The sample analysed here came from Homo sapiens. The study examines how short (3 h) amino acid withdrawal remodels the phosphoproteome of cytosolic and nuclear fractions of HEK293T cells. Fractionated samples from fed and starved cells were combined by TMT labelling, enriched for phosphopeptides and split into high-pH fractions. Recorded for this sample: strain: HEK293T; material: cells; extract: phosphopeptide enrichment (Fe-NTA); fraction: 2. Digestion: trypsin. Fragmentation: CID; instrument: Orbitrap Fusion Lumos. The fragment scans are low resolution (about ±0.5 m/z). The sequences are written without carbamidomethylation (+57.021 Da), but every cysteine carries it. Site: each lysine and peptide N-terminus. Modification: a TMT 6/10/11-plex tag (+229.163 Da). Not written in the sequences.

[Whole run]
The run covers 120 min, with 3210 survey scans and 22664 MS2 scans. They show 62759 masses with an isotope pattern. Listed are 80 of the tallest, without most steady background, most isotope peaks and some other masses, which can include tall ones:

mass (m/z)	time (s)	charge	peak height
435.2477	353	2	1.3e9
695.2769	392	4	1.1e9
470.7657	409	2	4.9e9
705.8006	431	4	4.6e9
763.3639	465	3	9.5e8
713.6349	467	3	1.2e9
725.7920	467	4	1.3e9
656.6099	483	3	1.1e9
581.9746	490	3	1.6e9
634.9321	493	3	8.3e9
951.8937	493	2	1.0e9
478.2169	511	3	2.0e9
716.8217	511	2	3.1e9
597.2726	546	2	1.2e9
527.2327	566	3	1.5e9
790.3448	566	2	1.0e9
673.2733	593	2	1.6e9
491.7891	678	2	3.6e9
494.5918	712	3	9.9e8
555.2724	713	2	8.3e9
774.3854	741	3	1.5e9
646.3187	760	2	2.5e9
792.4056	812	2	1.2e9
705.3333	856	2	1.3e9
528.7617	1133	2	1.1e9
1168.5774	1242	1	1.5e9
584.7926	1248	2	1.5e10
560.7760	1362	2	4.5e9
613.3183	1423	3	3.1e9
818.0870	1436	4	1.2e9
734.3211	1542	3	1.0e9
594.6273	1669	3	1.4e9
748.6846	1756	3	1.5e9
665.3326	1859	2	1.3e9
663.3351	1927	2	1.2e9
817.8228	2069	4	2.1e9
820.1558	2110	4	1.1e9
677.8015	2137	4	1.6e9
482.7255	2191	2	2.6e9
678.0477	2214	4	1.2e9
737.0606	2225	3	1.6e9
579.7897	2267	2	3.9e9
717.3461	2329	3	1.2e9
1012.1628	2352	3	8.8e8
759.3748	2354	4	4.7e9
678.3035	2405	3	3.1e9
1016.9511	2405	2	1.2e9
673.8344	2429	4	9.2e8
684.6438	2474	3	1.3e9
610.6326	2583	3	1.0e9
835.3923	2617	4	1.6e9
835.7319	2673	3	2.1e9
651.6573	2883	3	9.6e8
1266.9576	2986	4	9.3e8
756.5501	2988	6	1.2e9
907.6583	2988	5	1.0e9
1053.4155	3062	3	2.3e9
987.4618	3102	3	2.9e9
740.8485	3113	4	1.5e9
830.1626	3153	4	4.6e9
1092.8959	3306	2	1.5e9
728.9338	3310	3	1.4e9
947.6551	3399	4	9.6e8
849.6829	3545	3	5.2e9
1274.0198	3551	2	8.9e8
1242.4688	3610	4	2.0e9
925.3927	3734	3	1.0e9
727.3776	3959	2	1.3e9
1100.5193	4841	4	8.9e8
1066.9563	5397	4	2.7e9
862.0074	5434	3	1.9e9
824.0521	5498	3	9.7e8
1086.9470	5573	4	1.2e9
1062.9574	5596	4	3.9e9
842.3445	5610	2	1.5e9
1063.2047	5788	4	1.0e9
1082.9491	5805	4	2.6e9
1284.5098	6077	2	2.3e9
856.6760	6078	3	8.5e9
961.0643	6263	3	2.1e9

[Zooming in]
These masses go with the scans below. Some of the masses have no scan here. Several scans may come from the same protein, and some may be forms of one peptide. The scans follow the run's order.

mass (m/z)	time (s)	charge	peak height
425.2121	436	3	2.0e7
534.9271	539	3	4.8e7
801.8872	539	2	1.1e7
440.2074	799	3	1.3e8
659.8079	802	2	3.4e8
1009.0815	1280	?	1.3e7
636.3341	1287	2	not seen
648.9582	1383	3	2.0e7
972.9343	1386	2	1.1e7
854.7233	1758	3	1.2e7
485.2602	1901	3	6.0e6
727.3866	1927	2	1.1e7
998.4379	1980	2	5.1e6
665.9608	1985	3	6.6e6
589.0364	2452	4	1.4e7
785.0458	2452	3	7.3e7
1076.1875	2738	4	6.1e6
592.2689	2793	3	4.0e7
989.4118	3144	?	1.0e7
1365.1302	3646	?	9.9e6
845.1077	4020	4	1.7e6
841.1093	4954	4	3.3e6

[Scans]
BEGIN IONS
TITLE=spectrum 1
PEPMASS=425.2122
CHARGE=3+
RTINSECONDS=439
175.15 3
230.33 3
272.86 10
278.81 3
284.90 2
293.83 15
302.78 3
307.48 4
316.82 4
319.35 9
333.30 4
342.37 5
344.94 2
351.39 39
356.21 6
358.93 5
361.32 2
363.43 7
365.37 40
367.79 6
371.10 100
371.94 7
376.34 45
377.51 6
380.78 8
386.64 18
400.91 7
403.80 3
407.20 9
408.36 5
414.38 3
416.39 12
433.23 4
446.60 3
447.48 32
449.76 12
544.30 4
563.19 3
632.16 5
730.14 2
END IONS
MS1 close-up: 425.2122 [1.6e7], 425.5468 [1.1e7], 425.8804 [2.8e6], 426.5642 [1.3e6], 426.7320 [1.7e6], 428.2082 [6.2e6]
Likeliest peptide: EGM(+15.99)S(+79.97)PAK (confidence 0.99)
Source protein: Serine/threonine-protein kinase PRP4 homolog (PRP4K, Q13523)
Peak identities: y3++ at 272.86, y4-H3PO4++ at 307.48, b4-H3PO4++ at 316.82, y4++ at 356.21, b5-H3PO4++ at 365.37, y1+ at 376.34, y1+ isotope at 377.51, y5-H3PO4++ at 380.78, b6-H3PO4++ at 400.91, b5++ at 414.38, b2+ at 416.39, y2+ at 447.48, y3+ at 544.30, b3+ at 563.19

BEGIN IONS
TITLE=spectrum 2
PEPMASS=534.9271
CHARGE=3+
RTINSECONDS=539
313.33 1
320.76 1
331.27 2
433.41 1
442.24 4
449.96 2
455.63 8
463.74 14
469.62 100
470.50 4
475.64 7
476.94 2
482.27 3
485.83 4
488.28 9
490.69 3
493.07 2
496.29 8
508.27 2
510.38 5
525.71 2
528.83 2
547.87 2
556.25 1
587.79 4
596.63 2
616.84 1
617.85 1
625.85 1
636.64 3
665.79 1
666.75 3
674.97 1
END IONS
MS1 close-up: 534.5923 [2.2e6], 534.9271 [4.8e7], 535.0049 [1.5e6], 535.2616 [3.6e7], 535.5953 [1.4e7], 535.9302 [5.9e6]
Likeliest peptide: S(+79.97)RS(+79.97)PLLNDRR (confidence 0.90)
Source protein: Serine/threonine-protein kinase PRP4 homolog (PRP4K, Q13523)
Peak identities: y7++ at 442.24, y8++ at 525.71, b8-H3PO4++ at 587.79

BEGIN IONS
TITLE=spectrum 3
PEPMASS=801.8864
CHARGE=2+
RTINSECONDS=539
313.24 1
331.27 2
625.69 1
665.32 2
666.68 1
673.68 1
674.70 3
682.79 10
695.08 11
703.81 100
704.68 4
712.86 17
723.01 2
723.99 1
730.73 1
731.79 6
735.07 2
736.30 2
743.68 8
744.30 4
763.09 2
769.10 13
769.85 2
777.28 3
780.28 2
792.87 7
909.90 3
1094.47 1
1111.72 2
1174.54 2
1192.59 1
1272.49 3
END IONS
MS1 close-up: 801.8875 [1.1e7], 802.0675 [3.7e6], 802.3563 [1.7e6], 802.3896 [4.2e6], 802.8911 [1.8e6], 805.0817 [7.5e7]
Likeliest peptide: S(+79.97)RS(+79.97)PLLNDRR (confidence 0.60)
Source protein: Serine/threonine-protein kinase PRP4 homolog (PRP4K, Q13523), if the peptide is right
Peak identities: y2+ at 331.27, precursor-H2O++ at 792.87, b8-H3PO4+ at 1174.54, b8+ at 1272.49

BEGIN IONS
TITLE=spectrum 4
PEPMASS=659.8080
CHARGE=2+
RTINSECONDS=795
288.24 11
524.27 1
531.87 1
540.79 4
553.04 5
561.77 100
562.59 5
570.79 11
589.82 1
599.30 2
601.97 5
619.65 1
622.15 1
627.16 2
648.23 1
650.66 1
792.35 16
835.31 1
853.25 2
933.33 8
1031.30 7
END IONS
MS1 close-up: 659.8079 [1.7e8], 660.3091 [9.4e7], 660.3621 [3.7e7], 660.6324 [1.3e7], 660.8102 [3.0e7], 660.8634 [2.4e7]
Likeliest peptide: S(+79.97)RS(+79.97)PVDLR (confidence 0.90)
Source protein: Serine/threonine-protein kinase PRP4 homolog (PRP4K, Q13523)
Peak identities: y2+ at 288.24, b2+ at 553.04, b3-H3PO4+ at 622.15, b6-H3PO4+ at 933.33, b6+ at 1031.30

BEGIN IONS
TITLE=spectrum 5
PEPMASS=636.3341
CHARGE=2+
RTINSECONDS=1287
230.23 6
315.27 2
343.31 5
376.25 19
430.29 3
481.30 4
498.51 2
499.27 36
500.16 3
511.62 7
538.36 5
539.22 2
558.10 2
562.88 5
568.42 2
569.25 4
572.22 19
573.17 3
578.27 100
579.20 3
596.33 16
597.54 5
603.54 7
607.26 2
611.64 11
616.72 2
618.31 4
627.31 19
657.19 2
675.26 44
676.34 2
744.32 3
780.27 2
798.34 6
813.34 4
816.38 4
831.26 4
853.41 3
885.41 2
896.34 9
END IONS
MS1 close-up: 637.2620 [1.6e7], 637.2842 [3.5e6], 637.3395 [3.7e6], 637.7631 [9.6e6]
Likeliest peptide: ISS(+79.97)PSDK (confidence 0.95)
Source protein: Histone-lysine N-methyltransferase NSD2 (NSD2, O96028)
Peak identities: a1+ at 315.27, b1+ at 343.31, y1+ at 376.25, b2+ at 430.29, b3-H3PO4+ at 499.27, b3-H3PO4+ isotope at 500.16, a3+ at 569.25, y3+ at 578.27, b4-H3PO4+ at 596.33, precursor-H2O++ at 627.31, y4+ at 675.26, y5-H3PO4+ at 744.32, b6-H3PO4+ at 798.34, b6+ at 896.34

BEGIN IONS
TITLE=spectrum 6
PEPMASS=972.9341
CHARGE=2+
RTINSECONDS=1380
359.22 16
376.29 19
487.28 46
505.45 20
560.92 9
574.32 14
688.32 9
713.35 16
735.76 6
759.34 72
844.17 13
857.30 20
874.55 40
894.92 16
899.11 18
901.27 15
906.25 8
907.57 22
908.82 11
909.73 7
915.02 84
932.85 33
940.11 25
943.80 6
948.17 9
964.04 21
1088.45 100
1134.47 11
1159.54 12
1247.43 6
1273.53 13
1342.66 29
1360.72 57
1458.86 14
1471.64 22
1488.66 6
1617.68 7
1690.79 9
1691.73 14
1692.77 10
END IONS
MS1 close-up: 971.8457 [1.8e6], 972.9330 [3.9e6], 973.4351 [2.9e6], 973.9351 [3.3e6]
Likeliest peptide: EQPEMEDANS(+79.97)EK (confidence 0.99)
Source protein: Serine/threonine-protein kinase PRP4 homolog (PRP4K, Q13523)
Peak identities: b1+ at 359.22, y1+ at 376.29, b2+ at 487.28, y2+ at 505.45, y3-H3PO4+ at 574.32, y4-H3PO4+ at 688.32, b4+ at 713.35, y5-H3PO4+ at 759.34, y5+ at 857.30, y6-H3PO4+ at 874.55, precursor-H2O++ at 964.04, b7+ at 1088.45, y8-H3PO4+ at 1134.47, b8+ at 1159.54, b9+ at 1273.53, b10-H3PO4+ at 1342.66, y10-H3PO4+ at 1360.72, b11-H3PO4+ at 1471.64, y11-H3PO4+ at 1488.66

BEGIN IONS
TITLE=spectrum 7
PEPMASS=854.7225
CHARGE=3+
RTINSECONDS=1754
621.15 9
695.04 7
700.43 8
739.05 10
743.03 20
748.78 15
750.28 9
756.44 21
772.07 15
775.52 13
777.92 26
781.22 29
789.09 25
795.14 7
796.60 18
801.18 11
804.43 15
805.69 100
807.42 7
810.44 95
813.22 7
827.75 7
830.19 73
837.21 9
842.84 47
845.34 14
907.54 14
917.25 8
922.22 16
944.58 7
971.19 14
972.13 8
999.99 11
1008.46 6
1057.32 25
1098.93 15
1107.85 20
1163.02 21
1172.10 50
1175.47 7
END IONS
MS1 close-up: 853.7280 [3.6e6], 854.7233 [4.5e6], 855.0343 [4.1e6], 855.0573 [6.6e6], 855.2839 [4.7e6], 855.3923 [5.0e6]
Likeliest peptide: NEVNGTSEDIKS(+79.97)EGDTQSN (confidence 0.55); alternatively NEVNGTS(+79.97)EDIKSEGDTQSN (confidence 0.30); alternatively NEVNGT(+79.97)SEDIKSEGDTQSN (confidence 0.10)
The doubt is over which residue is modified.
Source protein: Luc7-like protein 3 (LUC7L3, O95232)
Peak identities (first sequence): y6+ at 621.15, y7+ at 750.28, y12-H2O++ at 807.42, y8+ at 917.25, b14++ at 999.99, b15-H3PO4++ at 1008.46, b17-H2O++ at 1163.02, b17++ at 1172.10, b9+ at 1175.47

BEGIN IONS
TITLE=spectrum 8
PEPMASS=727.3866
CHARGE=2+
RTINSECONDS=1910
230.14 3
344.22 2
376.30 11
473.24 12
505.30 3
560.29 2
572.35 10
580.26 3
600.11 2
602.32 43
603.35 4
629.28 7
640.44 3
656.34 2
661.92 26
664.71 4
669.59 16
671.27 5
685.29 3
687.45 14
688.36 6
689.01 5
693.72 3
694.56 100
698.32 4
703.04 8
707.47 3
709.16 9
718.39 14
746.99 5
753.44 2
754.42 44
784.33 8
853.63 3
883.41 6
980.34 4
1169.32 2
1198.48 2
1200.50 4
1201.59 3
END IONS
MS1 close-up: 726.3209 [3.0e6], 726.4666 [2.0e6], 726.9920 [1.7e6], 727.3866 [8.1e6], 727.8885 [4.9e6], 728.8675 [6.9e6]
Likeliest peptide: NEVVT(+79.97)PEK (confidence 0.99)
Source protein: BRCA1-associated RING domain protein 1 (BARD1, Q99728)
Peak identities: b1+ at 344.22, y1+ at 376.30, b2+ at 473.24, y2+ at 505.30, b3+ at 572.35, y3+ at 602.32, y3+ isotope at 603.35, b4+ at 671.27, y4-H3PO4+ at 685.29, precursor-H2O++ at 718.39, b5-H3PO4+ at 754.42, y5-H3PO4+ at 784.33, y6-H3PO4+ at 883.41

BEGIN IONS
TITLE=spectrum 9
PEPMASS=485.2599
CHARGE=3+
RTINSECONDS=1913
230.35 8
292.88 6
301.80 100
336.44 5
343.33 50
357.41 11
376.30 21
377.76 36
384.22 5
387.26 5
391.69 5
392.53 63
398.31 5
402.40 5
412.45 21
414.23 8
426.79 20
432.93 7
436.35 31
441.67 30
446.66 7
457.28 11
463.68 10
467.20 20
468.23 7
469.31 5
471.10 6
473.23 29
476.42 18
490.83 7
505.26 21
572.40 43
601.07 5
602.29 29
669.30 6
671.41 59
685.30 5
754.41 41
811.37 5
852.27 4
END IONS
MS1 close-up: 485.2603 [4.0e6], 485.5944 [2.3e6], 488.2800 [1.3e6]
The same neutral mass as scan 8, in a different charge state and at about the same time. The peaks in common include scan 8's b2+, b3+, b4+, y1+, y2+ and y3+.
Likeliest peptide: NEVVT(+79.97)PEK (confidence 0.99)
Source protein: BRCA1-associated RING domain protein 1 (BARD1, Q99728)
Peak identities: y3++ at 301.80, b4++ at 336.44, y4-H3PO4++ at 343.33, y1+ at 376.30, b5-H3PO4++ at 377.76, y4++ at 392.53, y5++ at 441.67, b2+ at 473.23, b7-H3PO4++ at 490.83, y2+ at 505.26, b3+ at 572.40, y3+ at 602.29, b4+ at 671.41, b5-H3PO4+ at 754.41, b5+ at 852.27

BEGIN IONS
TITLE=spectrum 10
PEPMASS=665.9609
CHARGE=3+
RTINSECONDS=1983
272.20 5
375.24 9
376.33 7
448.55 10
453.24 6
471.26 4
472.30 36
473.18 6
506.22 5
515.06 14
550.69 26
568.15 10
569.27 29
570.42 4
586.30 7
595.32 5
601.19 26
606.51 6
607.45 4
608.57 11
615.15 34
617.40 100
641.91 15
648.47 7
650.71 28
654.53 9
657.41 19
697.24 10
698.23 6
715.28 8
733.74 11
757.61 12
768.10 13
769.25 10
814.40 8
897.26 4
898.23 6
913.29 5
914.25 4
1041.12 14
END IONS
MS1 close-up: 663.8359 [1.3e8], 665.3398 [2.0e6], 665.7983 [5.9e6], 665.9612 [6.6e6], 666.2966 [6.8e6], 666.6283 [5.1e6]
Likeliest peptide: IQDPTEDAEAEDT(+79.97)PR (confidence 0.99)
Source protein: Histone-lysine N-methyltransferase NSD2 (NSD2, O96028)
Peak identities: y2+ at 272.20, b2+ at 471.26, b7++ at 515.06, b8++ at 550.69, y4+ at 568.15, b3-NH3+ at 569.27, b3-NH3+ isotope at 570.42, b3+ at 586.30, b9++ at 615.15, b10++ at 650.71, y11++ at 657.41, y5+ at 697.24, y5+ isotope at 698.23, b11++ at 715.28, y6+ at 768.10, y7+ at 897.26, b6+ at 913.29

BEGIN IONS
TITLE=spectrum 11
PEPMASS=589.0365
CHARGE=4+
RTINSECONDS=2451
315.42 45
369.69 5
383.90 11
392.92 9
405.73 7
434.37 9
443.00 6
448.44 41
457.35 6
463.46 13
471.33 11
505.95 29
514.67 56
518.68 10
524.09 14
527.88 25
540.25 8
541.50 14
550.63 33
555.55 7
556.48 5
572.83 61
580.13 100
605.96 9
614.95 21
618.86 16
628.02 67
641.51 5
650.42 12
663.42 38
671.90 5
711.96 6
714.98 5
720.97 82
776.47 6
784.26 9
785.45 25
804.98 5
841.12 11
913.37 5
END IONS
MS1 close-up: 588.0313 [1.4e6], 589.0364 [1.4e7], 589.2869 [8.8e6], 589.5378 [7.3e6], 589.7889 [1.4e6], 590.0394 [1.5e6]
Relative to scan 10, the neutral mass is about 357.26 Da heavier. The peaks in common include that scan's b2+, b6+, b8++, b9++, b10++ and b11++.
Likeliest peptide: IQDPTEDAEAEDT(+79.97)PRK (confidence 0.99)
Source protein: Histone-lysine N-methyltransferase NSD2 (NSD2, O96028)
Peak identities: y3++ or a1+ at 315.42, b5++ at 392.92, y4++ at 405.73, y5++ at 463.46, b2+ at 471.33, y11+++ at 524.09, y6++ at 527.88, b8-H2O++ at 541.50, b8++ at 550.63, b9-H2O++ at 605.96, b9++ at 614.95, y8-H2O++ at 618.86, y8++ at 628.02, b10-H2O++ at 641.51, b10++ at 650.42, y9++ at 663.42, y10-H3PO4++ at 671.90, y10-H2O++ at 711.96, b11++ at 714.98, y10++ at 720.97, y11-H2O++ at 776.47, b5+ at 784.26, y11++ at 785.45, b6+ at 913.37

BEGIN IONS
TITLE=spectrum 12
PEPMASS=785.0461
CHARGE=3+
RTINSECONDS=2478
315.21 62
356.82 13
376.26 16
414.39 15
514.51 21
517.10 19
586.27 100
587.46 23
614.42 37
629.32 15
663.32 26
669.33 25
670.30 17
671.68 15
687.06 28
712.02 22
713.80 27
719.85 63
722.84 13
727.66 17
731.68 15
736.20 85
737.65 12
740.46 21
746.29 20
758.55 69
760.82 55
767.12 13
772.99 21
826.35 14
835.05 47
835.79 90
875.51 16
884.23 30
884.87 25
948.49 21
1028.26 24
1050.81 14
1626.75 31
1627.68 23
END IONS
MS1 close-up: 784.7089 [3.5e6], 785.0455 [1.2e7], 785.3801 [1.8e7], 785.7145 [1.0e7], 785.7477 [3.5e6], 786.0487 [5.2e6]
Against scan 10, the neutral mass is about 357.26 Da heavier. Recurring here: that scan's b3+. Moved by the same mass, divided by the ion's charge: that scan's y2+ to 629.32 (y3+ here), y11++ to 835.79 (y12++ here).
Likeliest peptide: IQDPTEDAEAEDT(+79.97)PRK (confidence 0.99)
Source protein: Histone-lysine N-methyltransferase NSD2 (NSD2, O96028)
Peak identities: a1+ at 315.21, y4-H3PO4++ at 356.82, y1+ at 376.26, y5-H3PO4++ at 414.39, y7-H3PO4++ or y2-H2O+ at 514.51, b3+ at 586.27, b3+ isotope at 587.46, y9-H3PO4++ or b9++ at 614.42, y3+ at 629.32, y9++ at 663.32, y10-H2O++ at 712.02, y12++ at 835.79, y13-H2O++ at 875.51, y13++ at 884.23, b7+ at 1028.26, b13-H3PO4+ at 1626.75, b13-H3PO4+ isotope at 1627.68

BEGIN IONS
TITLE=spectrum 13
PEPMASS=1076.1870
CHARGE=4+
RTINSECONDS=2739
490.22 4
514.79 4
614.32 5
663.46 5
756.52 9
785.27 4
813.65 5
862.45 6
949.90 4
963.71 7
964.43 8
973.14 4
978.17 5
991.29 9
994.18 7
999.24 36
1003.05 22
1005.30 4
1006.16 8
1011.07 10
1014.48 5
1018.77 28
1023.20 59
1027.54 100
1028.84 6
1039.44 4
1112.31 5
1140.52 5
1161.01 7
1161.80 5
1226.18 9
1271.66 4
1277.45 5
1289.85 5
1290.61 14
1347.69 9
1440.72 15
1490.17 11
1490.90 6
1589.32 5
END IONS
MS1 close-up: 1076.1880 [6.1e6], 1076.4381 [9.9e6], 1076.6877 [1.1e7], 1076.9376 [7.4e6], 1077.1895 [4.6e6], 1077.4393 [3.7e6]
Likeliest peptide: EQPEMEDANS(+79.97)EKS(+79.97)INEENGEVS(+79.97)EDQS(+79.97)QNK (confidence 0.55)
Source protein: Serine/threonine-protein kinase PRP4 homolog (PRP4K, Q13523), if the peptide is right
Peak identities: y2+ at 490.22, y6++ at 514.79, y9-H3PO4++ at 663.46, y11-H3PO4++ at 756.52, y12-H3PO4++ at 813.65, y12++ at 862.45, y14++ at 991.29, b15-H3PO4++ at 1112.31, y7-NH3+ at 1140.52, b15++ at 1161.01

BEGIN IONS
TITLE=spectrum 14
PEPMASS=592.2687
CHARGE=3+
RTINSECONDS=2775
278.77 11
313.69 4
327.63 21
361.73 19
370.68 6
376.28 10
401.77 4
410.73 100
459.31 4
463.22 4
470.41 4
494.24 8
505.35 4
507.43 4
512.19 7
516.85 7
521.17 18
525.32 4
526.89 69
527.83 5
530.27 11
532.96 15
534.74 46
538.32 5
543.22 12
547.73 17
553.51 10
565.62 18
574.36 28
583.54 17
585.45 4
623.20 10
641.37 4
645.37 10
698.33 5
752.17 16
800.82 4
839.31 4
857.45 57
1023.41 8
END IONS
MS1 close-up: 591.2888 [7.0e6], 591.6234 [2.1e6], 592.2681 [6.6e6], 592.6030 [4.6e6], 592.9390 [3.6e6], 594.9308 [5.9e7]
Likeliest peptide: TRS(+79.97)PS(+79.97)PDDILER (confidence 0.99)
Source protein: Serine/threonine-protein kinase PRP4 homolog (PRP4K, Q13523)
Peak identities: b3-H3PO4++ at 278.77, b3++ or b4-H3PO4++ at 327.63, b4++ at 376.28, b5-H3PO4++ at 410.73, b2-NH3+ at 470.41, b7-H3PO4++ at 516.85, y4+ at 530.27, b7++ at 565.62, b8-H3PO4++ at 574.36, b8++ at 623.20, y5+ at 645.37, b11-H3PO4++ at 752.17, b11++ at 800.82, y7+ at 857.45, y9-H3PO4+ at 1023.41

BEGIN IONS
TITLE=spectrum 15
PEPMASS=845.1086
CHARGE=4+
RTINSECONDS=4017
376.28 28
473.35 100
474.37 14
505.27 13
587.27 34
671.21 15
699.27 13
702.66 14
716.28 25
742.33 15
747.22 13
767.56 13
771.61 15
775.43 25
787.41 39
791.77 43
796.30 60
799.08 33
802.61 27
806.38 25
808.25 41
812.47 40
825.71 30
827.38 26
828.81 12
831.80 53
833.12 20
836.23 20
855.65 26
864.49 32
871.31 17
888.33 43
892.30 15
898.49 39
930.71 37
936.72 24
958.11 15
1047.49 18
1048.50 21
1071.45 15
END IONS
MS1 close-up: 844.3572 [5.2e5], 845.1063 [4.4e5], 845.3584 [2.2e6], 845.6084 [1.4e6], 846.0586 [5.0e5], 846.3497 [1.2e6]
Likeliest peptide: EAGIAAESLGEM(+15.99)AES(+79.97)S(+79.97)GVS(+79.97)EEAAENPK (confidence 0.55); alternatively EAGIAAES(+79.97)LGEM(+15.99)AES(+79.97)SGVS(+79.97)EEAAENPK (confidence 0.10); alternatively EAGIAAES(+79.97)LGEM(+15.99)AESS(+79.97)GVS(+79.97)EEAAENPK (confidence 0.10); alternatively EAGIAAES(+79.97)LGEM(+15.99)AES(+79.97)S(+79.97)GVSEEAAENPK (confidence 0.05)
The doubt is over which residue is modified.
Source protein: Histone-lysine N-methyltransferase NSD2 (NSD2, O96028), if the peptide is right
Peak identities (first sequence): y1+ at 376.28, y2+ at 473.35, y2+ isotope at 474.37, y3+ at 587.27, b5+ at 671.21, y4-NH3+ at 699.27, y4+ at 716.28, b6+ at 742.33, y5+ at 787.41, b7+ at 871.31, b9+ at 1071.45

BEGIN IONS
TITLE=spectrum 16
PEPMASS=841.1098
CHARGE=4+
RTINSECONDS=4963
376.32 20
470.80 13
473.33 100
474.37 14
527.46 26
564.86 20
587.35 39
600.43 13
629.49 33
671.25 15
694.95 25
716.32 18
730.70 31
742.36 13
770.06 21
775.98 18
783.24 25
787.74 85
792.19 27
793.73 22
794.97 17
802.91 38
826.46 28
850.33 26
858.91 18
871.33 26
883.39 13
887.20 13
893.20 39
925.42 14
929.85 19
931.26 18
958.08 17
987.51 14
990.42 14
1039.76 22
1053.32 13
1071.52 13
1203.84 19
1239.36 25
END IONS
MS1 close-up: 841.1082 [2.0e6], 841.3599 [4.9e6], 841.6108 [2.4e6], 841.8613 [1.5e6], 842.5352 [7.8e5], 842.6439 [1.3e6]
Likeliest peptide: EAGIAAESLGEMAES(+79.97)S(+79.97)GVS(+79.97)EEAAENPK (confidence 0.90)
Source protein: Histone-lysine N-methyltransferase NSD2 (NSD2, O96028)
Peak identities: y1+ at 376.32, y2+ at 473.33, y2+ isotope at 474.37, y3+ at 587.35, b4+ at 600.43, b11++ at 629.49, y4+ at 716.32, b13++ at 730.70, b6+ at 742.36, y5+ at 787.74, b7+ at 871.33, y13++ at 887.20, y7+ or y15++ at 987.51, b17++ at 990.42, y16++ at 1053.32, b9+ at 1071.52, b21-H3PO4++ at 1203.84

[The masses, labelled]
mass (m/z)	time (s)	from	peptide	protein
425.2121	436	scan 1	EGM(+15.99)S(+79.97)PAK	PRP4K
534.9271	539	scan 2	S(+79.97)RS(+79.97)PLLNDRR	PRP4K
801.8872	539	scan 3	S(+79.97)RS(+79.97)PLLNDRR (uncertain)	PRP4K, if the peptide is right
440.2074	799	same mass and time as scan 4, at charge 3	S(+79.97)RS(+79.97)PVDLR	PRP4K
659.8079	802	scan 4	S(+79.97)RS(+79.97)PVDLR	PRP4K
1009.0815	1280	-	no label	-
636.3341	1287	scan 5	ISS(+79.97)PSDK	NSD2
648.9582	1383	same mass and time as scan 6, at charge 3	EQPEMEDANS(+79.97)EK	PRP4K
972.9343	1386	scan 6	EQPEMEDANS(+79.97)EK	PRP4K
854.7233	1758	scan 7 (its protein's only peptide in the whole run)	NEVNGTSEDIKS(+79.97)EGDTQSN (site uncertain)	LUC7L3 (rests on one peptide)
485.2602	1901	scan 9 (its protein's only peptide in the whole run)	NEVVT(+79.97)PEK	BARD1 (rests on one peptide)
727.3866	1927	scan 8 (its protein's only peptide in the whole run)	NEVVT(+79.97)PEK	BARD1 (rests on one peptide)
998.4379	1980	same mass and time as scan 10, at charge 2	IQDPTEDAEAEDT(+79.97)PR	NSD2
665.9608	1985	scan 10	IQDPTEDAEAEDT(+79.97)PR	NSD2
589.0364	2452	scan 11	IQDPTEDAEAEDT(+79.97)PRK	NSD2
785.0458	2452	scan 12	IQDPTEDAEAEDT(+79.97)PRK	NSD2
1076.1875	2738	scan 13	EQPEMEDANS(+79.97)EKS(+79.97)INEENGEVS(+79.97)EDQS(+79.97)QNK (uncertain)	PRP4K, if the peptide is right
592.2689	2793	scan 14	TRS(+79.97)PS(+79.97)PDDILER	PRP4K
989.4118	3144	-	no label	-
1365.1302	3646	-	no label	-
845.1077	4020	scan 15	EAGIAAESLGEM(+15.99)AES(+79.97)S(+79.97)GVS(+79.97)EEAAENPK (uncertain)	NSD2, if the peptide is right
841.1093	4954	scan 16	EAGIAAESLGEMAES(+79.97)S(+79.97)GVS(+79.97)EEAAENPK	NSD2

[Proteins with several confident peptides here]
- Scans 1, 2, 4, 6 and 14: 5 peptides of Serine/threonine-protein kinase PRP4 homolog (PRP4K, Q13523). These scans cover residues 11-22, 90-96, 292-299, 366-375 and 576-587 of its 1007 residues. Scans 3 and 13 may belong here too.
- Scans 5, 10, 11, 12 and 16: 4 peptides of Histone-lysine N-methyltransferase NSD2 (NSD2, O96028). These scans cover residues 192-198, 362-388 and 532-547 of its 1365 residues. Scan 15 may belong here too.